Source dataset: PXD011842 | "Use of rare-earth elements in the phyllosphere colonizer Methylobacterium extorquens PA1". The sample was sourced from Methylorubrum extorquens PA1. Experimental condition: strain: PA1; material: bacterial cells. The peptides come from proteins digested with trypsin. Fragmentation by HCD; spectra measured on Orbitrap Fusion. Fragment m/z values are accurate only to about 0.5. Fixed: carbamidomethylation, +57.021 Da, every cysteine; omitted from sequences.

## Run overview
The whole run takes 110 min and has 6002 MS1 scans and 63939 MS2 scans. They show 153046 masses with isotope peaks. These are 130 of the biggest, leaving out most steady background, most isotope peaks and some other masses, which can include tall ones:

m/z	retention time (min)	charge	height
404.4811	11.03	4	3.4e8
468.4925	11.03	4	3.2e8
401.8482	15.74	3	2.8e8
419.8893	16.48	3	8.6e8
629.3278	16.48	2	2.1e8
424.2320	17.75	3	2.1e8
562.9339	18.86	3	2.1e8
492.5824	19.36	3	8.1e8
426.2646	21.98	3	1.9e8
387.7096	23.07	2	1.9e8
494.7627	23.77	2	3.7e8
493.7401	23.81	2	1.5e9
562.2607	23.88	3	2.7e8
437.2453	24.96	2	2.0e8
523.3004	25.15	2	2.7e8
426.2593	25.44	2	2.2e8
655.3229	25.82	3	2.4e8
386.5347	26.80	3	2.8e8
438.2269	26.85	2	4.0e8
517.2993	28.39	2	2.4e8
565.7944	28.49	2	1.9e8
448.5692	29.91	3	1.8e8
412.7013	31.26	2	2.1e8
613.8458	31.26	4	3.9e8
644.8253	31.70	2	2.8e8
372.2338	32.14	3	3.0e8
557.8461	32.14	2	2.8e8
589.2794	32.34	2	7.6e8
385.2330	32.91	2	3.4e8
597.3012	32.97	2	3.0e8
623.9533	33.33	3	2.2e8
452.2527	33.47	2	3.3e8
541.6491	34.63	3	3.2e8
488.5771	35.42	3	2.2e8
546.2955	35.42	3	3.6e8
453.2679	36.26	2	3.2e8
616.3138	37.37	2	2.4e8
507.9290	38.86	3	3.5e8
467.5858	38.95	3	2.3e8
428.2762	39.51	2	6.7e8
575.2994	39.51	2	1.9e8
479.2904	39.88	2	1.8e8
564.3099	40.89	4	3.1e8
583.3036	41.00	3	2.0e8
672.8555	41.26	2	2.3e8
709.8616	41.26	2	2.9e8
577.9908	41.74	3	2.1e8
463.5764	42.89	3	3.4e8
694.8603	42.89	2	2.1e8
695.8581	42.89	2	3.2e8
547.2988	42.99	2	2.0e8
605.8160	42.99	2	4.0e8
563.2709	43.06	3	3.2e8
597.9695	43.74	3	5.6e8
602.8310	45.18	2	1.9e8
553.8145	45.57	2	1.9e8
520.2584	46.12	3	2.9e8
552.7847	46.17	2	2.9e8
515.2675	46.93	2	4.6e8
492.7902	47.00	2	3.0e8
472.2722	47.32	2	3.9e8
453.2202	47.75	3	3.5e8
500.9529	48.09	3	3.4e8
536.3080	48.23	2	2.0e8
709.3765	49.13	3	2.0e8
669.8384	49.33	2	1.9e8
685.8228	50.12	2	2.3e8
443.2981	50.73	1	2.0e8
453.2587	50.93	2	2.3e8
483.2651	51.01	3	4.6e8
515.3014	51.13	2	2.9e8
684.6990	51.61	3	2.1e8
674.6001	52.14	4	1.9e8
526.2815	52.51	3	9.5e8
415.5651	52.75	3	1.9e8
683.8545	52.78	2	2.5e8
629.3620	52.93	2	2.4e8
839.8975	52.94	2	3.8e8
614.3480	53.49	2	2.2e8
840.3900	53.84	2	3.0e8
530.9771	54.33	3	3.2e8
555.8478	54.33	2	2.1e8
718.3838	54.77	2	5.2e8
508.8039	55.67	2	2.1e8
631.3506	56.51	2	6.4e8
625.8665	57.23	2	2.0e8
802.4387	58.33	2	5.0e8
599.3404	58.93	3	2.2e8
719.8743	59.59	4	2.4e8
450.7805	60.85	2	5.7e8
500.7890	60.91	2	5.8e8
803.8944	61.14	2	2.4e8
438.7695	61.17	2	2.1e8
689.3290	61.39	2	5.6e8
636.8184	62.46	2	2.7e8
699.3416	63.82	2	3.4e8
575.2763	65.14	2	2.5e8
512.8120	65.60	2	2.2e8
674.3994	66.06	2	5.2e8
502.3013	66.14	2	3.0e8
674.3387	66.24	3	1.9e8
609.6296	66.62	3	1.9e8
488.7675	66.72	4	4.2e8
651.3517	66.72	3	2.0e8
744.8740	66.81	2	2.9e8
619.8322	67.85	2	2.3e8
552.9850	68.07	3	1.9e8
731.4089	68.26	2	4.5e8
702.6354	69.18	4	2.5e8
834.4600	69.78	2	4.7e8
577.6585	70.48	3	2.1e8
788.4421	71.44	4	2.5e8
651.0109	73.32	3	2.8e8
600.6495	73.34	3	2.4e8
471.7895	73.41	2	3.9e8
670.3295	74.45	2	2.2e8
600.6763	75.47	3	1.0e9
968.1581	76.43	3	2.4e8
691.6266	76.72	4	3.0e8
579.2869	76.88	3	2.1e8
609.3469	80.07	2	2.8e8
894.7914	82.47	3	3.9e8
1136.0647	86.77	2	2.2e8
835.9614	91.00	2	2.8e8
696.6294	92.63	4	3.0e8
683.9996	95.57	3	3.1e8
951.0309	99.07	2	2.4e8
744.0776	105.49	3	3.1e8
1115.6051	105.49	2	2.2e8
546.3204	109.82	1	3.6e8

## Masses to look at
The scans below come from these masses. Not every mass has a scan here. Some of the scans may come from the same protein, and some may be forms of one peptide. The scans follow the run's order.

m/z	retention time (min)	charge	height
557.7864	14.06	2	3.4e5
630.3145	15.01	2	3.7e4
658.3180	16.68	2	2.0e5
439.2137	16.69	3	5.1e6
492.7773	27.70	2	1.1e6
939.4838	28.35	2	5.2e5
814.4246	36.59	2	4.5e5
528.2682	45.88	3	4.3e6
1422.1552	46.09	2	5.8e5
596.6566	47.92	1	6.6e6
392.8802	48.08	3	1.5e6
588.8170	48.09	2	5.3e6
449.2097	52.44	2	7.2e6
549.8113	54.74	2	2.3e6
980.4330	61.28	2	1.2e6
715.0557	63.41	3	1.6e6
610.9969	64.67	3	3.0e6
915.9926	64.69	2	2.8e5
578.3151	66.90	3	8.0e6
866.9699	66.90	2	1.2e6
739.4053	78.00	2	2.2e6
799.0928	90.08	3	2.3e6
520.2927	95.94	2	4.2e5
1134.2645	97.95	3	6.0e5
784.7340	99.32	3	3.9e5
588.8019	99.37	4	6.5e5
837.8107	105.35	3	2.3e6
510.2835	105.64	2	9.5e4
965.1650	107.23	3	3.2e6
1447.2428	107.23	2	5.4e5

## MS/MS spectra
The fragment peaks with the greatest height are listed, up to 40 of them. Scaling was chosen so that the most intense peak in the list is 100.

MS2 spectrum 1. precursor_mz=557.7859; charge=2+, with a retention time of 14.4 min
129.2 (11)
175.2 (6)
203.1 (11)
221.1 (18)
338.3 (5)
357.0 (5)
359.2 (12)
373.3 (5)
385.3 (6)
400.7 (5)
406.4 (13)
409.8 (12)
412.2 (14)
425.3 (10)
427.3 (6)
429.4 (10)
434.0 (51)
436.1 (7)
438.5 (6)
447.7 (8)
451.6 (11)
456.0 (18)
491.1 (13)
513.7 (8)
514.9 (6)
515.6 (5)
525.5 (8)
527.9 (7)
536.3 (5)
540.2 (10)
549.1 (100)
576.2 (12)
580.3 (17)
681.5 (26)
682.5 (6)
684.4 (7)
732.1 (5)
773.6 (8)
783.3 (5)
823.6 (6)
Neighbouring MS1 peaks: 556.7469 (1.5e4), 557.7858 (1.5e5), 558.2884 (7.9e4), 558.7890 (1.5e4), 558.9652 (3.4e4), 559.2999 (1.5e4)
Possible peptides: {"[Gln->pyro-Glu]-QKGHTEIYR": 0.50, "[Gln->pyro-Glu]-QKGHTELYR": 0.50}
Source protein: Nitrogen regulatory protein P-II (glnK, A0A1S1P2Q9, Methylorubrum extorquens)
Peak labels, taking the likeliest candidate: precursor-H2O²⁺ at 549.1 | b4 at 434.0 | y5 at 681.5 | y4 at 580.3 | y6²⁺ at 409.8 | y3 at 451.6 | y7-H2O²⁺ at 429.4 | y1 at 175.2 | y5+i at 682.5 | y7²⁺ at 438.5 | y2 at 338.3

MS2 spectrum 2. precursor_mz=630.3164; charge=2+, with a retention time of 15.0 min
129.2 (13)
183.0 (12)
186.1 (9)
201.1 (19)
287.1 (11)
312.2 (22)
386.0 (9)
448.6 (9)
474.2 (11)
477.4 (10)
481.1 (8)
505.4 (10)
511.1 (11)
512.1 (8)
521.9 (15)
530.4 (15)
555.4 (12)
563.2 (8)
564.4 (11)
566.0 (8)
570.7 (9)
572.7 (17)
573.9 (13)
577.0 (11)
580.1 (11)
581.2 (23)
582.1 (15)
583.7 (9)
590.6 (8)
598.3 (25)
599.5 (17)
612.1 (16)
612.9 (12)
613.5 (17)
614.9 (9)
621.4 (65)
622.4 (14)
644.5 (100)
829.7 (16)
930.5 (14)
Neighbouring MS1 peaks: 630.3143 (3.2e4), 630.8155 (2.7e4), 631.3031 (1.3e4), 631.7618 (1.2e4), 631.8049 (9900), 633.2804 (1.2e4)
Possible peptides: {"VTETGQPATAER": 0.90}
Source protein: Blue-light-activated histidine kinase (KEC54_11980, A0AAX3WNX5, Methylorubrum extorquens)
Peak labels: y6 at 644.5 | precursor-H2O²⁺ at 621.4 | b6-H2O at 598.3 | y11²⁺ at 581.2 | b3-H2O at 312.2 | b2 at 201.1 | y8 at 829.7 | y10²⁺ or y5-NH3 at 530.4 | y9 at 930.5

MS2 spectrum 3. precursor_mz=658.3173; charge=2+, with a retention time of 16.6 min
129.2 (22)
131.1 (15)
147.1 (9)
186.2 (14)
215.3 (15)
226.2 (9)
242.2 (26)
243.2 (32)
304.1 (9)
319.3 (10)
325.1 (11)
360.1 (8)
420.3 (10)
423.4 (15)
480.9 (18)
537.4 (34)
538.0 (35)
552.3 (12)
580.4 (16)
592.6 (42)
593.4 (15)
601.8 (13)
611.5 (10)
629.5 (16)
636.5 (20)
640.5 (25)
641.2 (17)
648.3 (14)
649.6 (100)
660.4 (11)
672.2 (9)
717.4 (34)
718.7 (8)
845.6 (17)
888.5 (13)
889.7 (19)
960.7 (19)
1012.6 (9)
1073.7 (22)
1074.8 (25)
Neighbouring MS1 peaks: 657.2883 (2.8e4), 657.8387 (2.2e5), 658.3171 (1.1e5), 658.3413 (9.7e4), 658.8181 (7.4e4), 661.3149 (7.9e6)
Possible peptides: {"ELIDKHCGGMR": 0.99}
Source protein: NADH-quinone oxidoreductase subunit F (nuoF, A0AAX3WMA2, Methylorubrum extorquens)
Peak labels: precursor-H2O²⁺ at 649.6 | y9²⁺ at 537.4 | y6 at 717.4 | b2 at 243.2 | y9 at 1073.7 | y8 at 960.7 | y8²⁺ at 480.9 | y7 at 845.6 | y5 at 580.4 | a2 at 215.3 | y7²⁺ at 423.4 | y4 at 420.3 | b6-H2O at 718.7

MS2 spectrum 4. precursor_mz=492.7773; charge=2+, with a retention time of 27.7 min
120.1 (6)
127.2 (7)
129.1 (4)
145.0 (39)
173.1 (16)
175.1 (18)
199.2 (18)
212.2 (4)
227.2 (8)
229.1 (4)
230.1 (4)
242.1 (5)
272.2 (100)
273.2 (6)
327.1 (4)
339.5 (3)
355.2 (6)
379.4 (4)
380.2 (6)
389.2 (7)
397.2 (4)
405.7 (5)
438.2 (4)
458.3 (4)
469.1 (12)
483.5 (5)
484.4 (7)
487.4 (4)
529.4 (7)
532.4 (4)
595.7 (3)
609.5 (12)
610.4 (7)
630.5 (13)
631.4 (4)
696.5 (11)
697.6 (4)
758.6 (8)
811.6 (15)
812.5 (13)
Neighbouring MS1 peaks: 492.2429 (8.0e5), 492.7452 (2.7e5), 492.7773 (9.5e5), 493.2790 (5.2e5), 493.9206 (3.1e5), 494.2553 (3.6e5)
Possible peptides: {"LLQTAADPR": 0.99}
Source protein: DUF4239 domain-containing protein (KEC54_03590, A0AAX3WIM6, Methylorubrum extorquens)
Peak labels: y2 at 272.2 | a2 at 199.2 | y1 at 175.1 | y6 at 630.5 | b7-NH3 at 696.5 | b2 at 227.2 | y7 at 758.6 | y5 at 529.4 | b3 at 355.2 | y4 at 458.3 | b7-NH3+i at 697.6 | y6+i at 631.4 | b4-H2O at 438.2

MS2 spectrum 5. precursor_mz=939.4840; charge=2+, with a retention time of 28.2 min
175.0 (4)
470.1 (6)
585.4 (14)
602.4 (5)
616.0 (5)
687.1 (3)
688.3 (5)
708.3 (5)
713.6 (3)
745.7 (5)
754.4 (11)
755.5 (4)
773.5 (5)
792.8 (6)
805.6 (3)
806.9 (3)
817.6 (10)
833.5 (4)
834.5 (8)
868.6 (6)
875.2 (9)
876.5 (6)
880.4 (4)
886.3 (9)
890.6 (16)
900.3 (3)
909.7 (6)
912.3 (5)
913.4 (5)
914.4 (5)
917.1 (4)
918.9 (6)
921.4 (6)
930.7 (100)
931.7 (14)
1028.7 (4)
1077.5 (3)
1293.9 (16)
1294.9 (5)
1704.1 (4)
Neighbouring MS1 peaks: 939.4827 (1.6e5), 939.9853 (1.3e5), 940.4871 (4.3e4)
Possible peptides: {"EALRDHQAANVALAGGER": 0.90}
Source protein: DUF305 domain-containing protein (BK022_10350, A0A1S1P4X6, Methylorubrum extorquens)
Peak labels: precursor-H2O²⁺ at 930.7 | y13 at 1293.9 | b5 at 585.4 | y8-H2O at 754.4 | y9 at 886.3 | y17²⁺ at 875.2 | b8 at 921.4 | y9-H2O at 868.6 | y6 at 602.4 | y13+i at 1294.9 | b7-NH3 at 833.5 | y11 at 1028.7 | b17 at 1704.1 | y1 at 175.0

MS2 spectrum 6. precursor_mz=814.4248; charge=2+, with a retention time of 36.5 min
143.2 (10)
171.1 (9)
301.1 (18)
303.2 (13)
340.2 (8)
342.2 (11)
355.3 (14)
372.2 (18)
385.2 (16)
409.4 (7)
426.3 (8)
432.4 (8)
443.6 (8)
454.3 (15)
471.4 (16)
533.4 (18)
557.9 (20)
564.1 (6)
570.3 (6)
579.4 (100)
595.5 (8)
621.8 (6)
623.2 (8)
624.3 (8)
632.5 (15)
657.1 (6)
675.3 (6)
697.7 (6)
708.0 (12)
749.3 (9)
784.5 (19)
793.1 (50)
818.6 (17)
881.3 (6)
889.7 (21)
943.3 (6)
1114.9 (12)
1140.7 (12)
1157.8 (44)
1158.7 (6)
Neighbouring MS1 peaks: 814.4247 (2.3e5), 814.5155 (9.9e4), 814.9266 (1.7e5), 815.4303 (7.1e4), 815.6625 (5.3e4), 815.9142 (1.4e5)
Possible peptides: unassigned

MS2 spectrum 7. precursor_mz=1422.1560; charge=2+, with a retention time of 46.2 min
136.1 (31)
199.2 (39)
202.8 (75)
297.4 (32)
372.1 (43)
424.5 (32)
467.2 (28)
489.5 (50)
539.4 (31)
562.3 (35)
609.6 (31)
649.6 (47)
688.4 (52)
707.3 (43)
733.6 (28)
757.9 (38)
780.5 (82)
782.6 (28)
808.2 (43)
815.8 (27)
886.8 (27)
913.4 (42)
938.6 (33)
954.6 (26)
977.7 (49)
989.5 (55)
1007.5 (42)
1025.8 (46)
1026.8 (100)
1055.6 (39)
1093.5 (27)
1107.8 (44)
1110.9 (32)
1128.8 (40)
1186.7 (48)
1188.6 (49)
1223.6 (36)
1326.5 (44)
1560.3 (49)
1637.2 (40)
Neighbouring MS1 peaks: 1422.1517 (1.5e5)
Possible peptides: unassigned

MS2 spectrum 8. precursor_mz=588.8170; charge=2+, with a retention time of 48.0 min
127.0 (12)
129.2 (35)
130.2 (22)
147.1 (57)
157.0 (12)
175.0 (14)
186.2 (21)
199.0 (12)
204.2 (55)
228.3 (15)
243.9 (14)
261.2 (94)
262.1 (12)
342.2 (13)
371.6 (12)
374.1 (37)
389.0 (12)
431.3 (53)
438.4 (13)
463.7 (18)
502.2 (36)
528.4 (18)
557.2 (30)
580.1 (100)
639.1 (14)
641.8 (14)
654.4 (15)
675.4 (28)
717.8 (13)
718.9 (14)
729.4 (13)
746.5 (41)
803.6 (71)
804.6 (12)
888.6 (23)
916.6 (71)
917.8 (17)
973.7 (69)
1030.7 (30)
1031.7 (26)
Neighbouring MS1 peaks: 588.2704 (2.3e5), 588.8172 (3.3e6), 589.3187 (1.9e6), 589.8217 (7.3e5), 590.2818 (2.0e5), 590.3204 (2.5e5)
Possible peptides: {"RGGAWFAGLGGK": 0.99}
Source protein: NADH-quinone oxidoreductase subunit F (nuoF, A0AAX3WMA2, Methylorubrum extorquens)
Peak labels: precursor-H2O²⁺ at 580.1 | y3 at 261.2 | b8 at 803.6 | b9 at 916.6 | b10 at 973.7 | y1 at 147.1 | y2 at 204.2 | y5 at 431.3 | b7 at 746.5 | y4 at 374.1 | y6 at 502.2 | a1 at 129.2 | b11 at 1030.7 | b6 at 675.4 | a9 or y9-H2O at 888.6 | a2 or y2-H2O at 186.2 | b5 at 528.4 | b7-NH3 at 729.4 | b4 at 342.2 | b8+i at 804.6

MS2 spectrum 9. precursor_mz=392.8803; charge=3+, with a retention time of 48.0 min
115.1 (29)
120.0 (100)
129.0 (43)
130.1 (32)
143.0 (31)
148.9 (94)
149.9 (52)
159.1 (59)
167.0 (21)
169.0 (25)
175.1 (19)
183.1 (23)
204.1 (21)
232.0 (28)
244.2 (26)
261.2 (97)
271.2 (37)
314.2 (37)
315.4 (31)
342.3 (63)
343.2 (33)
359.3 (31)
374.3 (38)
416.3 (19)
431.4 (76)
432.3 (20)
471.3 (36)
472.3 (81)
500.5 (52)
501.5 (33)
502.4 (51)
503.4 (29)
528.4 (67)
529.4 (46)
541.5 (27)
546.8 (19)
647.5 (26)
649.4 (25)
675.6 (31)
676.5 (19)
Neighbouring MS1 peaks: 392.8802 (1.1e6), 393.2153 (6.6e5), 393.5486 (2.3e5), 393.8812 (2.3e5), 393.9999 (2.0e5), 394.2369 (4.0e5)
Same neutral mass as scan 8, in a different charge state and at about the same time. The peaks in common include that scan's b4, b5, y3, y4, y5 and y6.
Possible peptides: {"RGGAWFAGLGGK": 0.99}
Source protein: NADH-quinone oxidoreductase subunit F (nuoF, A0AAX3WMA2, Methylorubrum extorquens)
Peak labels: imm(F) at 120.0 | y3 at 261.2 | y5 at 431.4 | b5 at 528.4 | b4 at 342.3 | imm(W) at 159.1 | y6 at 502.4 | y4 at 374.3 | b3 at 271.2 | y3-NH3 at 244.2 | y7 at 649.4 | y5+i at 432.3

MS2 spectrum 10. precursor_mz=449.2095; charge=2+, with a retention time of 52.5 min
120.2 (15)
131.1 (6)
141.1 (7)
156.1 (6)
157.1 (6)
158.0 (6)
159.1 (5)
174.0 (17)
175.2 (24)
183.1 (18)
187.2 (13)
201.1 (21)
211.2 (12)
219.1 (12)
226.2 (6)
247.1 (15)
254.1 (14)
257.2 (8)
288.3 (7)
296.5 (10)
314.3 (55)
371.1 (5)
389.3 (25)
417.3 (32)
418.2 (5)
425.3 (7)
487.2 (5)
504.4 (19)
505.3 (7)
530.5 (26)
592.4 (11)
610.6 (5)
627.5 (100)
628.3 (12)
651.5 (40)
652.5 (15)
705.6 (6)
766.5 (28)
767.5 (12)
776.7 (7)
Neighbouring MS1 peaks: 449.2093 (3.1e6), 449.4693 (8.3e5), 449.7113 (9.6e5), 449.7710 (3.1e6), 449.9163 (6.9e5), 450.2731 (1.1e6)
Possible peptides: {"MDFDTLR": 0.99}
Source protein: NADH-quinone oxidoreductase subunit F (nuoF, A0AAX3WMA2, Methylorubrum extorquens)
Peak labels: y5 at 651.5 | y6 at 766.5 | y3 at 389.3 | y1 at 175.2 | y4 at 504.4 | imm(F) at 120.2 | y5+i at 652.5 | b2 at 247.1 | y6+i at 767.5 | a2 at 219.1 | y4+i at 505.3 | y2 at 288.3 | y4-NH3 at 487.2

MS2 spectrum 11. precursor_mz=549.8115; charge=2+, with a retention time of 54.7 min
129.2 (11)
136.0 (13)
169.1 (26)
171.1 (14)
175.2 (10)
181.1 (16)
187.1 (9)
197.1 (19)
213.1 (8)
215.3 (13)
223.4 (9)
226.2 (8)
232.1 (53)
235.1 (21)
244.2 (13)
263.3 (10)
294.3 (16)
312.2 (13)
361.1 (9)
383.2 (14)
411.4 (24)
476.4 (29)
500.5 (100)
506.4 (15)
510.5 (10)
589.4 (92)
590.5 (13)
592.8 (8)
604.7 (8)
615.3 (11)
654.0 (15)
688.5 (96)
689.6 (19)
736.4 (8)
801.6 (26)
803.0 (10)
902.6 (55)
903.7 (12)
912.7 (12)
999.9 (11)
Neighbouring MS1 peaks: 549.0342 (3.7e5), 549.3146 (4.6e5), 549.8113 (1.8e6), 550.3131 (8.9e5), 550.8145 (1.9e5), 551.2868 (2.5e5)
Possible peptides: {"VPTLVLEDGR": 0.99}
Source protein: Glutathione S-transferase family protein (KEC54_13020, A0AAX3WLC4, Methylorubrum extorquens)
Peak labels: y9²⁺ at 500.5 | y6 at 688.5 | y5 at 589.4 | y8 at 902.6 | y2 at 232.1 | y4 at 476.4 | y7 at 801.6 | a2 at 169.1 | b4 at 411.4 | y6+i at 689.6 | b2 at 197.1 | y5+i at 590.5 | y8+i at 903.7 | y9 at 999.9 | y1 at 175.2 | b5 at 510.5

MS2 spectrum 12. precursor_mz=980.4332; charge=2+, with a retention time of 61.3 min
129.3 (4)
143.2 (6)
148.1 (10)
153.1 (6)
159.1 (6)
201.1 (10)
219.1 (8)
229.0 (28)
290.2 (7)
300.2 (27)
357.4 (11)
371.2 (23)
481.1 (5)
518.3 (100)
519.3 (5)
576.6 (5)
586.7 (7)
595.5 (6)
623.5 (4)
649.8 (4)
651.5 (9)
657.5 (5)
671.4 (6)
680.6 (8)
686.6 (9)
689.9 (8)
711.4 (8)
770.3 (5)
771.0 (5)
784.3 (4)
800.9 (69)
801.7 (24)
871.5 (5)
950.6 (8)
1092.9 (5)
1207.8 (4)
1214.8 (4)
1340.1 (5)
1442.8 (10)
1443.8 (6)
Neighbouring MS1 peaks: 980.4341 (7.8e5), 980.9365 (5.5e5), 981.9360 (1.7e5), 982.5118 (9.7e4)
Possible peptides: {"IDQYSANPHMDAVPMAAE": 0.90}
Source protein: NADH-quinone oxidoreductase subunit F (nuoF, A0AAX3WMA2, Methylorubrum extorquens)
Peak labels: y5 at 518.3 | b2 at 229.0 | a2 or y2-H2O at 201.1 | y1 at 148.1 | b13 at 1442.8 | y2 at 219.1 | y3 at 290.2 | b13+i at 1443.8 | y7-NH3 at 671.4 | y5+i at 519.3 | b8-H2O at 871.5

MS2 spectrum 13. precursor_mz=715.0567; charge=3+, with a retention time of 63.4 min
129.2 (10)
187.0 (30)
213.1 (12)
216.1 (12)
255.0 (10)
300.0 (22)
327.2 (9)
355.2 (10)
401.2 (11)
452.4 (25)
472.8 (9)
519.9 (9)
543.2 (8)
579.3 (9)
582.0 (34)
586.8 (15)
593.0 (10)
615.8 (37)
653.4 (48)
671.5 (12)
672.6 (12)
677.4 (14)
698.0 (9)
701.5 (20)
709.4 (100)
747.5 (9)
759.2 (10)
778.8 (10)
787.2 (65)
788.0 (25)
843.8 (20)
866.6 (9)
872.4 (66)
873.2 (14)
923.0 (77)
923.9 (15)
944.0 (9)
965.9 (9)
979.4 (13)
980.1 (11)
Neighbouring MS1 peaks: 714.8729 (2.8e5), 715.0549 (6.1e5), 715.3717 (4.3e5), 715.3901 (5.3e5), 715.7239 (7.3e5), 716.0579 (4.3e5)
Possible peptides: {"DALTGIGVHGLTVTEVKGYGR": 0.90}
Source protein: Nitrogen regulatory protein P-II (glnK, A0A1S1P2Q9, Methylorubrum extorquens)
Peak labels: y18²⁺ at 923.0 | y17²⁺ at 872.4 | y15²⁺ at 787.2 | y19³⁺ at 653.4 | y18³⁺ at 615.8 | y17³⁺ at 582.0 | b2 at 187.0 | b10-H2O²⁺ or y4 at 452.4 | b3 at 300.0 | y16²⁺ at 843.8 | y19²⁺ at 979.4 | b4 at 401.2

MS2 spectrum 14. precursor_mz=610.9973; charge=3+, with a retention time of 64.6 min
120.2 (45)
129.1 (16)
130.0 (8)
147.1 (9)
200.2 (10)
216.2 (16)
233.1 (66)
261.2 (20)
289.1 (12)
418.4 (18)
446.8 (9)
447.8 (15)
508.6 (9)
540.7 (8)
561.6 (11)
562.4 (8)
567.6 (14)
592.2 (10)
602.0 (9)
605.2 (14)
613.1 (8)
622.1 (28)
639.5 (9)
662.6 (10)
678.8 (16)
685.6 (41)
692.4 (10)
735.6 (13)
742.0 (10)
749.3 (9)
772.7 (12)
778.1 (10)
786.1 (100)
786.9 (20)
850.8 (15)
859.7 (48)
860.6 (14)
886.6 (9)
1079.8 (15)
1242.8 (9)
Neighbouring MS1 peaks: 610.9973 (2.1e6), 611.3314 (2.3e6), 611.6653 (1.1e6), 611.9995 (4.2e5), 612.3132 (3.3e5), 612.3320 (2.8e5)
Possible peptides: {"IFTNLYGLHSPGLEAAK": 0.99}
Source protein: NADH-quinone oxidoreductase subunit F (nuoF, A0AAX3WMA2, Methylorubrum extorquens)
Peak labels: y15²⁺ at 786.1 | a2 at 233.1 | y16²⁺ at 859.7 | imm(F) at 120.2 | y7 at 685.6 | y12²⁺ at 622.1 | b2 at 261.2 | y4 at 418.4 | y13²⁺ at 678.8 | y16-H2O²⁺ at 850.8 | y11 at 1079.8 | precursor-H2O³⁺ at 605.2 | y14²⁺ or b6-NH3 at 735.6 | y8 at 772.7 | y3 at 289.1 | a5 at 561.6 | y2-H2O at 200.2 | y1 at 147.1 | y12 at 1242.8 | y11²⁺ at 540.7

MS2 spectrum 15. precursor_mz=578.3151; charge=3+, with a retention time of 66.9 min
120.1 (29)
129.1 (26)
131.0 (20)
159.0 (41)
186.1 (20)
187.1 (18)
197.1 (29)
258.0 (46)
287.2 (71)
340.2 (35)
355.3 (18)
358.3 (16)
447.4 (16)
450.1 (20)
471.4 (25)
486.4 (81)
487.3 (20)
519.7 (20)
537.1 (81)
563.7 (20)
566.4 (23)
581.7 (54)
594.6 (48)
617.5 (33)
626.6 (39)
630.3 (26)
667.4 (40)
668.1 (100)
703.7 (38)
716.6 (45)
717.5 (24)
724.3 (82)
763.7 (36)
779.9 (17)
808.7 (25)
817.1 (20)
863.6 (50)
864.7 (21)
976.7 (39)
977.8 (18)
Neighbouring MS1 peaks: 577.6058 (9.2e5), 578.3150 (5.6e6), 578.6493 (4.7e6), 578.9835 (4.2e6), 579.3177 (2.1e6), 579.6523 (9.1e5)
Possible peptides: {"TGQIGDGKIFVMPLEK": 0.99}
Source protein: Nitrogen regulatory protein P-II (glnK, A0A1S1P2Q9, Methylorubrum extorquens)
Peak labels: y13²⁺ at 724.3 | y4 at 486.4 | b3 at 287.2 | y10²⁺ at 581.7 | y7 at 863.6 | y6 at 716.6 | b2 at 159.0 | y12²⁺ at 667.4 | y8 at 976.7 | y5 at 617.5 | imm(F) at 120.1 | y1-H2O at 129.1 | y6+i at 717.5 | y7+i at 864.7 | y4+i at 487.3 | y8+i at 977.8

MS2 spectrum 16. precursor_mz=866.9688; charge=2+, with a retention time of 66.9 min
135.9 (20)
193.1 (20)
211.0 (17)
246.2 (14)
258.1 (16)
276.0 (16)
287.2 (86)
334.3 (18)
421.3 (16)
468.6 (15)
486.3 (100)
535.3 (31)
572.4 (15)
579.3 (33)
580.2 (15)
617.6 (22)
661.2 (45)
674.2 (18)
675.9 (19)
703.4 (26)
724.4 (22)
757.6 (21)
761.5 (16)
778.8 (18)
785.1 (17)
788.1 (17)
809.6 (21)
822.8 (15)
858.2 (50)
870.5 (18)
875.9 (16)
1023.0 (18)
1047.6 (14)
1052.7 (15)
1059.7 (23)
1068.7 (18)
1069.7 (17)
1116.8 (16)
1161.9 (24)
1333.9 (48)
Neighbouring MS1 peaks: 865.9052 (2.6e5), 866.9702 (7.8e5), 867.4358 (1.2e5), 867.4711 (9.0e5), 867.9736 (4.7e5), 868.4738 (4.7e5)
Same neutral mass as scan 15, in a different charge state and at about the same time. The peaks in common include that scan's b3, y4, y5 and y13²⁺.
Possible peptides: {"TGQIGDGKIFVMPLEK": 0.99}
Source protein: Nitrogen regulatory protein P-II (glnK, A0A1S1P2Q9, Methylorubrum extorquens)
Peak labels: y4 at 486.3 | b3 at 287.2 | precursor-H2O²⁺ at 858.2 | y12 at 1333.9 | y10 at 1161.9 | y5 at 617.6 | y13²⁺ at 724.4 | b8 at 757.6 | b9 at 870.5 | y14²⁺ at 788.1 | b11 at 1116.8 | y4-H2O at 468.6 | b6 at 572.4

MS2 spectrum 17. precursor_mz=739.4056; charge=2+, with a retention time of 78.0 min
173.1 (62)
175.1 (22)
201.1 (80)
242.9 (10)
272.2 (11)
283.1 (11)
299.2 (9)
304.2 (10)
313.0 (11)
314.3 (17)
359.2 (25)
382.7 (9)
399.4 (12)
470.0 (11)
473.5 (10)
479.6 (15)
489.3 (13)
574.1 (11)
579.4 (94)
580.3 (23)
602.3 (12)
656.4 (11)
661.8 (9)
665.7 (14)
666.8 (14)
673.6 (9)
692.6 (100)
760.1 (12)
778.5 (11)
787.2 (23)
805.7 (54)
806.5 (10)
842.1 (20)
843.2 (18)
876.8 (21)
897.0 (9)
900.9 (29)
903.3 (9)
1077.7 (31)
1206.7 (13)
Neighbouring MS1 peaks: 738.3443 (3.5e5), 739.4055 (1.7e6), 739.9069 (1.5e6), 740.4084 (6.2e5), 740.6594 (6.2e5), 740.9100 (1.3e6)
Possible peptides: {"SLAESNAIIGYLAR": 0.99}
Source protein: Glutathione S-transferase family protein (KEC54_13020, A0AAX3WLC4, Methylorubrum extorquens)
Peak labels: y6 at 692.6 | y5 at 579.4 | b2 at 201.1 | a2 at 173.1 | y7 at 805.7 | y10 at 1077.7 | y3 at 359.2 | y5+i at 580.3 | y1 at 175.1 | y8 at 876.8 | y11 at 1206.7 | b6 at 602.3 | b7-NH3 at 656.4 | b3 at 272.2 | y7+i at 806.5 | b7 at 673.6

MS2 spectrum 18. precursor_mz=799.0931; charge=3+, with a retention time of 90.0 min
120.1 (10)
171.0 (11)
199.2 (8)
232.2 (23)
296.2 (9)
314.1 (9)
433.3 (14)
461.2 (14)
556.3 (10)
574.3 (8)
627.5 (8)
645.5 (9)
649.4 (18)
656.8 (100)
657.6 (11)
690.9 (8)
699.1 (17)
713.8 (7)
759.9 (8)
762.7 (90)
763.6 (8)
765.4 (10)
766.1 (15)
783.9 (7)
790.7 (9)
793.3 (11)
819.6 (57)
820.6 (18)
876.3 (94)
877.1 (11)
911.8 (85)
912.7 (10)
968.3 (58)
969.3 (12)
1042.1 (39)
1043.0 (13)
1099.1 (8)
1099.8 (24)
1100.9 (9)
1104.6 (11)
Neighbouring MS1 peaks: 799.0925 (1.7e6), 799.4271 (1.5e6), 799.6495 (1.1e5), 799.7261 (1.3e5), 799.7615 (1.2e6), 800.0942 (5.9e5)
Possible peptides: {"TPDFLALNPDGRVPTLVLEDGR": 0.99}
Source protein: Glutathione S-transferase family protein (KEC54_13020, A0AAX3WLC4, Methylorubrum extorquens)
Peak labels: y12²⁺ at 656.8 | y16²⁺ at 876.3 | y14²⁺ at 762.7 | y17²⁺ at 911.8 | y18²⁺ at 968.3 | y15²⁺ at 819.6 | y2 at 232.2 | b12²⁺ at 649.4 | b13²⁺ at 699.1 | b4 at 461.2 | precursor-H2O³⁺ at 793.3 | a2 at 171.0 | b5-H2O at 556.3 | y21³⁺ at 765.4 | imm(F) at 120.1 | b3-H2O at 296.2 | b3 at 314.1 | b6 at 645.5 | y20²⁺ at 1099.1 | b2 at 199.2 | b5 at 574.3 | y13²⁺ at 713.8

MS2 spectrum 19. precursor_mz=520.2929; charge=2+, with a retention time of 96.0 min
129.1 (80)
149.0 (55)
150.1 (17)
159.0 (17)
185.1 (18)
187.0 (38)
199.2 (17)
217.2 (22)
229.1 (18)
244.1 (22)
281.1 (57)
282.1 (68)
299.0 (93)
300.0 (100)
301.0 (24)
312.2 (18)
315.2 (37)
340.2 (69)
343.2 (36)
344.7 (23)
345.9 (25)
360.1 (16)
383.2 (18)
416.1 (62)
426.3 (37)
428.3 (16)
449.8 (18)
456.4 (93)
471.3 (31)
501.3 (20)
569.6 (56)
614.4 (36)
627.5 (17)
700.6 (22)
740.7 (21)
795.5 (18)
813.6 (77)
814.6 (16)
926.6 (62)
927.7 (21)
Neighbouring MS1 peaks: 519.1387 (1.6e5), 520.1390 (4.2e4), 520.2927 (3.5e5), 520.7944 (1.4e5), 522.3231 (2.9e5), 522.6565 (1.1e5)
Possible peptides: {"LDAAKPEPAK": 0.95}
Source protein: PepSY domain-containing protein (KEC54_17995, A0AAX3WAC7, Methylorubrum extorquens)
Peak labels: b3 at 300.0 | b6²⁺ at 299.0 | y1-H2O at 129.1 | b3-H2O at 282.1 | y9 at 926.6 | y3 at 315.2 | a4 at 343.2 | y7 at 740.7 | y9+i at 927.7 | b2 at 229.1

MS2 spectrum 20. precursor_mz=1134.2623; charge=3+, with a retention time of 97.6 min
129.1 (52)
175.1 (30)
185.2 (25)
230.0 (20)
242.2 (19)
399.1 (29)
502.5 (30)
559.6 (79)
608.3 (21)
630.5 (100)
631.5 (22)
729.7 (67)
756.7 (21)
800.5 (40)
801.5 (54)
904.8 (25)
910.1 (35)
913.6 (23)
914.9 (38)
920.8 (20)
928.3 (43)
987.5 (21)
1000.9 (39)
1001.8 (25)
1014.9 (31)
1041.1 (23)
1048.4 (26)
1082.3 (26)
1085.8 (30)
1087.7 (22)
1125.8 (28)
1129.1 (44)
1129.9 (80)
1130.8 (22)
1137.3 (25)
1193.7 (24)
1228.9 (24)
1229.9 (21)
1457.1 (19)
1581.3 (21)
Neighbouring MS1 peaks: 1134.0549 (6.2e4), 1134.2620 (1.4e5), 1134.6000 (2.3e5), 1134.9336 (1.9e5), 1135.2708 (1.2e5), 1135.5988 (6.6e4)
Possible peptides: {"LKPPFPANMGLYGCPTTVNNVESIAVAGTILR": 0.90}
Source protein: NADH-quinone oxidoreductase subunit F (nuoF, A0AAX3WMA2, Methylorubrum extorquens)
Peak labels: y6 at 630.5 | y11 at 1129.9 | y5 at 559.6 | y7 at 729.7 | y18²⁺ at 928.3 | y8 at 800.5 | y10 at 1000.9 | b17-H2O²⁺ at 914.9 | y1 at 175.1 | y4 at 502.5 | y10+i at 1001.8 | y12 at 1228.9 | y9 at 913.6 | y6+i at 631.5 | y11+i at 1130.8 | y12+i at 1229.9 | b2 at 242.2 | y14 at 1457.1

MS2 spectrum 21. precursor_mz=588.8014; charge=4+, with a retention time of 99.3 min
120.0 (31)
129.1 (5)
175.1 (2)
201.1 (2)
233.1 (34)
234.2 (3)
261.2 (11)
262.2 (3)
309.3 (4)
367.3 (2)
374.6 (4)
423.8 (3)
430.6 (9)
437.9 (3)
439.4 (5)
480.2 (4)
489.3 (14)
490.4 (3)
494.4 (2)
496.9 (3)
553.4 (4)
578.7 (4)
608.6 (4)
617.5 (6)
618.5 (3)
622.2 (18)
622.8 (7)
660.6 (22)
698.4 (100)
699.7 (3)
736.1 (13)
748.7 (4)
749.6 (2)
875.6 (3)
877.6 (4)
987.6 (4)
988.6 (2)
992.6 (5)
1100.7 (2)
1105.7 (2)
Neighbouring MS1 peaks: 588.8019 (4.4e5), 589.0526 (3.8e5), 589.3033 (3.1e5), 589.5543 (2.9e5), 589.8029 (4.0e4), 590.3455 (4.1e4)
Possible peptides: {"FLLDMGRDWIIDEMKGSGLR": 0.99}
Source protein: NADH-quinone oxidoreductase subunit F (nuoF, A0AAX3WMA2, Methylorubrum extorquens)
Peak labels: y18³⁺ at 698.4 | a2 at 233.1 | imm(F) at 120.0 | y17³⁺ at 660.6 | y16³⁺ or b15³⁺ at 622.2 | b4 or y5 at 489.3 | y19³⁺ at 736.1 | b2 at 261.2 | y6 at 617.5 | y9 at 992.6 | y8²⁺ at 439.4 | y8 at 877.6 | y7 at 748.7 | y6²⁺ at 309.3 | y10²⁺ at 553.4 | y9²⁺ at 496.9 | y6+i at 618.5 | y1 at 175.1 | y7+i at 749.6 | y10 at 1105.7

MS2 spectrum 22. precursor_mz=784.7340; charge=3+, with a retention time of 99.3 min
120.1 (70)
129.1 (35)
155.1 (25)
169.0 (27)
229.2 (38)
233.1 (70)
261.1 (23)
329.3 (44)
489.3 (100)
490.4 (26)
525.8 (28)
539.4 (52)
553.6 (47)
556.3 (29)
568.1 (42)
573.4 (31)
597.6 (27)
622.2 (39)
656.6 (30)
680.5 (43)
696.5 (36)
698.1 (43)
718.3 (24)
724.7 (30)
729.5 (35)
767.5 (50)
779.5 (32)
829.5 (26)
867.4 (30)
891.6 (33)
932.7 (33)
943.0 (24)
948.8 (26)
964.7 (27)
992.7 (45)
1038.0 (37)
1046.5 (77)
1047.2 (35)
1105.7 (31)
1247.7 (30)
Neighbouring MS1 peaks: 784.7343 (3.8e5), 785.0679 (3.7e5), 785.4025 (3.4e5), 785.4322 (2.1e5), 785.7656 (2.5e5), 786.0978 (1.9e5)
The same neutral mass as scan 21, at another charge and at about the same time. Recurring here: that scan's b2, y9, y10, y10²⁺ and y18³⁺.
Possible peptides: {"FLLDMGRDWIIDEMKGSGLR": 0.90}
Source protein: NADH-quinone oxidoreductase subunit F (nuoF, A0AAX3WMA2, Methylorubrum extorquens)
Peak labels: y5 or b4 at 489.3 | y18²⁺ at 1046.5 | a2 at 233.1 | imm(F) at 120.1 | y10²⁺ at 553.6 | y9 at 992.7 | y18³⁺ at 698.1 | b9²⁺ at 568.1 | y16³⁺ or b15³⁺ at 622.2 | y16²⁺ or b15²⁺ at 932.7 | y10 at 1105.7 | y15²⁺ at 867.4 | b10 at 1247.7 | b8 at 948.8 | y14-H2O²⁺ at 829.5 | b2 at 261.1

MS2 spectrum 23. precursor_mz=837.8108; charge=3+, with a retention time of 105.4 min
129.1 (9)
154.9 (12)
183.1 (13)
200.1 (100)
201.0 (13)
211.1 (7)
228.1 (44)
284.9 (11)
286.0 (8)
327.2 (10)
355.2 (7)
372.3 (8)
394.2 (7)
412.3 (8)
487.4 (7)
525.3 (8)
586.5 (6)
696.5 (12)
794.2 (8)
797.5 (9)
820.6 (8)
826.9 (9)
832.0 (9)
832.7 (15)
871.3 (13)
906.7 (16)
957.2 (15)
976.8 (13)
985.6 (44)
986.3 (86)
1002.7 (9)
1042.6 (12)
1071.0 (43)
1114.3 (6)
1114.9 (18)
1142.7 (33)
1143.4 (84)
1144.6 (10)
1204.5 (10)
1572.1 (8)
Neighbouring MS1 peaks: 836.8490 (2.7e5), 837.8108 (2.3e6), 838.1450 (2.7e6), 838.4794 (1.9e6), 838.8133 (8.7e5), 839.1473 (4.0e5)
Possible peptides: {"NLGSGLGTAAVIVLDKSTDIVGAIAR": 0.90}
Source protein: NADH-quinone oxidoreductase subunit F (nuoF, A0AAX3WMA2, Methylorubrum extorquens)
Peak labels: a2 at 200.1 | b2 at 228.1 | y20²⁺ at 985.6 | y22²⁺ at 1071.0 | y24²⁺ at 1142.7 | y18²⁺ at 906.7 | y19²⁺ at 957.2 | y20-H2O²⁺ at 976.8 | y17²⁺ at 871.3 | y21²⁺ at 1042.6 | b3 or y6-H2O²⁺ at 284.9 | y8-NH3 at 797.5 | y16-NH3²⁺ or y16-H2O²⁺ at 826.9 | y10 at 1002.7 | precursor-H2O³⁺ at 832.0 | y4-H2O or b5-NH3 at 412.3 | b4 at 372.3 | b6-NH3 at 525.3 | y5 at 487.4 | b4-NH3 at 355.2 | b2-NH3 at 211.1 | y23²⁺ at 1114.3 | y6 at 586.5

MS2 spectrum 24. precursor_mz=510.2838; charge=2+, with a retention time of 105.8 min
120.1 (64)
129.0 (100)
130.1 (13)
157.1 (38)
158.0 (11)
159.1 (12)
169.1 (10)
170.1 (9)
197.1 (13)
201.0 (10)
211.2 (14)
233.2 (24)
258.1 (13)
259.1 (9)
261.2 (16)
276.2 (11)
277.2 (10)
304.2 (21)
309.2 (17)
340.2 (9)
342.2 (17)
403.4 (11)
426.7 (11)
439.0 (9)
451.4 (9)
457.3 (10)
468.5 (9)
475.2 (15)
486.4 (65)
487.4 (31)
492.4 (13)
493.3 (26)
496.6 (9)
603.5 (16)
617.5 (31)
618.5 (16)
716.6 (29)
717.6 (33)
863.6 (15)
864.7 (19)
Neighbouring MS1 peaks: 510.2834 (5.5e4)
Compared with scan 16, the neutral mass is about 713.37 Da lighter. Shared peaks include that scan's y4 and y5. Moved by the same mass: scan 16's b9 to 157.1 (b1 here), b11 to 403.4 (b3 here).
Possible peptides: {"[Carbamyl]-IFVMPLEK": 0.90}
Source protein: Nitrogen regulatory protein P-II (glnK, A0A1S1P2Q9, Methylorubrum extorquens)
Peak labels: y4 at 486.4 | imm(F) at 120.1 | b1 at 157.1 | y5 at 617.5 | y6 at 716.6 | b2 at 304.2 | y5²⁺ at 309.2 | a5 at 603.5 | y5+i at 618.5 | y7 at 863.6 | b3 at 403.4 | y2 or a2 at 276.2

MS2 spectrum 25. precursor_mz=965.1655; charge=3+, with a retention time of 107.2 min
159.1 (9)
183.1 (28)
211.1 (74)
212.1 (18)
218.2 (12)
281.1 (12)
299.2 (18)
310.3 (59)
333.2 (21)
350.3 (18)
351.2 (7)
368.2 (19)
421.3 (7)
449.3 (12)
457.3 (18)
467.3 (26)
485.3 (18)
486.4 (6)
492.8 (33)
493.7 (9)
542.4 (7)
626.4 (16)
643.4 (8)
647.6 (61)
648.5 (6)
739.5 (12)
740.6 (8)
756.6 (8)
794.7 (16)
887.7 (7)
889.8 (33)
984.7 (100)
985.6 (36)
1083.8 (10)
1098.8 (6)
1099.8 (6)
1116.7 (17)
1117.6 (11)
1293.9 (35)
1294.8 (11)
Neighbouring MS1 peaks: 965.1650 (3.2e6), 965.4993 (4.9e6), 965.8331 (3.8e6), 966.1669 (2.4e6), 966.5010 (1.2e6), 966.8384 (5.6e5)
Possible peptides: {"GGWDNLLCSIPGGSSVPLVPAEQIIDAK": 0.90}
Source protein: NADH-quinone oxidoreductase subunit F (nuoF, A0AAX3WMA2, Methylorubrum extorquens)
Peak labels: y9 at 984.7 | y12²⁺ at 647.6 | y9+i at 985.6 | y12 at 1293.9 | y18²⁺ at 889.8 | y9²⁺ at 492.8 | y3 at 333.2 | b10 at 1116.7 | b6-NH3 at 626.4 | b7-NH3 at 739.5 | y2 at 218.2 | y12+i at 1294.8 | b10+i at 1117.6 | y10 at 1083.8 | imm(W) at 159.1 | b7 at 756.6 | b6 at 643.4 | y8 at 887.7 | b10-H2O at 1098.8

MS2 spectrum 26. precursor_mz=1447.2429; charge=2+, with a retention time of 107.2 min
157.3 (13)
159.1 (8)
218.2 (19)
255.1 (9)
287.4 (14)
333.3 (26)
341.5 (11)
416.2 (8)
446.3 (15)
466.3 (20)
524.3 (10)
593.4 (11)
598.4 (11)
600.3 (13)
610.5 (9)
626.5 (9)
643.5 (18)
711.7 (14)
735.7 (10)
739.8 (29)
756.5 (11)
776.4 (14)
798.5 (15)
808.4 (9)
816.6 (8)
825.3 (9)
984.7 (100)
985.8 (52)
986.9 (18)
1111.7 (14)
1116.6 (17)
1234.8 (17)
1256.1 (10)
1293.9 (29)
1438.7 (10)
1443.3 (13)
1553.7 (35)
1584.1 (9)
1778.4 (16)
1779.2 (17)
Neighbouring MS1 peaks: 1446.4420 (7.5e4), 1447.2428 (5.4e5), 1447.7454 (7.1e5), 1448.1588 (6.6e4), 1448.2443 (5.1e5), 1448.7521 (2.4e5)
The same neutral mass as scan 25, at another charge and at about the same time. Shared peaks include scan 25's b6, b7, b10, y2, y3, y9 and y12.
Possible peptides: {"GGWDNLLCSIPGGSSVPLVPAEQIIDAK": 0.90}
Source protein: NADH-quinone oxidoreductase subunit F (nuoF, A0AAX3WMA2, Methylorubrum extorquens)
Peak labels: y9 at 984.7 | y9+i at 985.8 | y12 at 1293.9 | y3 at 333.3 | y2 at 218.2 | b6 at 643.5 | b10 at 1116.6 | y4 at 446.3 | y7-H2O at 798.5 | b7 at 756.5 | b6-NH3 at 626.5 | y7 at 816.6 | imm(W) at 159.1 | b4 at 416.2

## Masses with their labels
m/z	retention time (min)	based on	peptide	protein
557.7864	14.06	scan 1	[Gln->pyro-Glu]-QKGHTEIYR (I or L uncertain)	glnK
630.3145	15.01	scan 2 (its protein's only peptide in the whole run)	VTETGQPATAER	Blue-light-activated histidine kinase (A0AAX3WNX5) (rests on one peptide)
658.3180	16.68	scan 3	ELIDKHCGGMR	nuoF
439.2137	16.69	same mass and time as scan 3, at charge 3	ELIDKHCGGMR	nuoF
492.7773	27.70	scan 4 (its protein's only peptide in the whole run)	LLQTAADPR	DUF4239 domain-containing protein (A0AAX3WIM6) (rests on one peptide)
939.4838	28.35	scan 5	EALRDHQAANVALAGGER	DUF305 domain-containing protein (A0A1S1P4X6)
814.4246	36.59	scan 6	unlabelled	-
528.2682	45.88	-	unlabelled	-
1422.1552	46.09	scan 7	unlabelled	-
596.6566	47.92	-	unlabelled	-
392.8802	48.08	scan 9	RGGAWFAGLGGK	nuoF
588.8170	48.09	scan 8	RGGAWFAGLGGK	nuoF
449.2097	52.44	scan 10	MDFDTLR	nuoF
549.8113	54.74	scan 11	VPTLVLEDGR	Glutathione S-transferase family protein (A0AAX3WLC4)
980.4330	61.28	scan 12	IDQYSANPHMDAVPMAAE	nuoF
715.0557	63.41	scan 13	DALTGIGVHGLTVTEVKGYGR	glnK
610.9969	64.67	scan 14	IFTNLYGLHSPGLEAAK	nuoF
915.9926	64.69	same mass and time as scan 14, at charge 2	IFTNLYGLHSPGLEAAK	nuoF
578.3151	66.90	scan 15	TGQIGDGKIFVMPLEK	glnK
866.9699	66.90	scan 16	TGQIGDGKIFVMPLEK	glnK
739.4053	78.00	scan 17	SLAESNAIIGYLAR	Glutathione S-transferase family protein (A0AAX3WLC4)
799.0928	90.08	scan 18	TPDFLALNPDGRVPTLVLEDGR	Glutathione S-transferase family protein (A0AAX3WLC4)
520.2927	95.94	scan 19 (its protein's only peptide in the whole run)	LDAAKPEPAK	PepSY domain-containing protein (A0AAX3WAC7) (rests on one peptide)
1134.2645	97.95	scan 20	LKPPFPANMGLYGCPTTVNNVESIAVAGTILR	nuoF
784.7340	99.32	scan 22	FLLDMGRDWIIDEMKGSGLR	nuoF
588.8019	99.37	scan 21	FLLDMGRDWIIDEMKGSGLR	nuoF
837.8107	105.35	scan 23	NLGSGLGTAAVIVLDKSTDIVGAIAR	nuoF
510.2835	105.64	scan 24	[Carbamyl]-IFVMPLEK	glnK
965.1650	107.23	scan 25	GGWDNLLCSIPGGSSVPLVPAEQIIDAK	nuoF
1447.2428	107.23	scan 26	GGWDNLLCSIPGGSSVPLVPAEQIIDAK	nuoF

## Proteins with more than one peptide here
- Scans 1, 13, 15, 16 and 24: 4 peptides of Nitrogen regulatory protein P-II (glnK, A0A1S1P2Q9, Methylorubrum extorquens). These scans cover residues 18-47 and 83-98 of its 112 residues.
- Scans 3, 8, 9, 10, 12, 14, 20, 21, 22, 23, 25 and 26: 9 peptides of NADH-quinone oxidoreductase subunit F (nuoF, A0AAX3WMA2, Methylorubrum extorquens). These scans cover residues 8-24, 34-53, 191-234, 264-335 and 416-433 of its 433 residues.
- Scans 11, 17 and 18: 3 peptides of Glutathione S-transferase family protein (KEC54_13020, A0AAX3WLC4, Methylorubrum extorquens). These scans cover residues 41-76 of its 195 residues.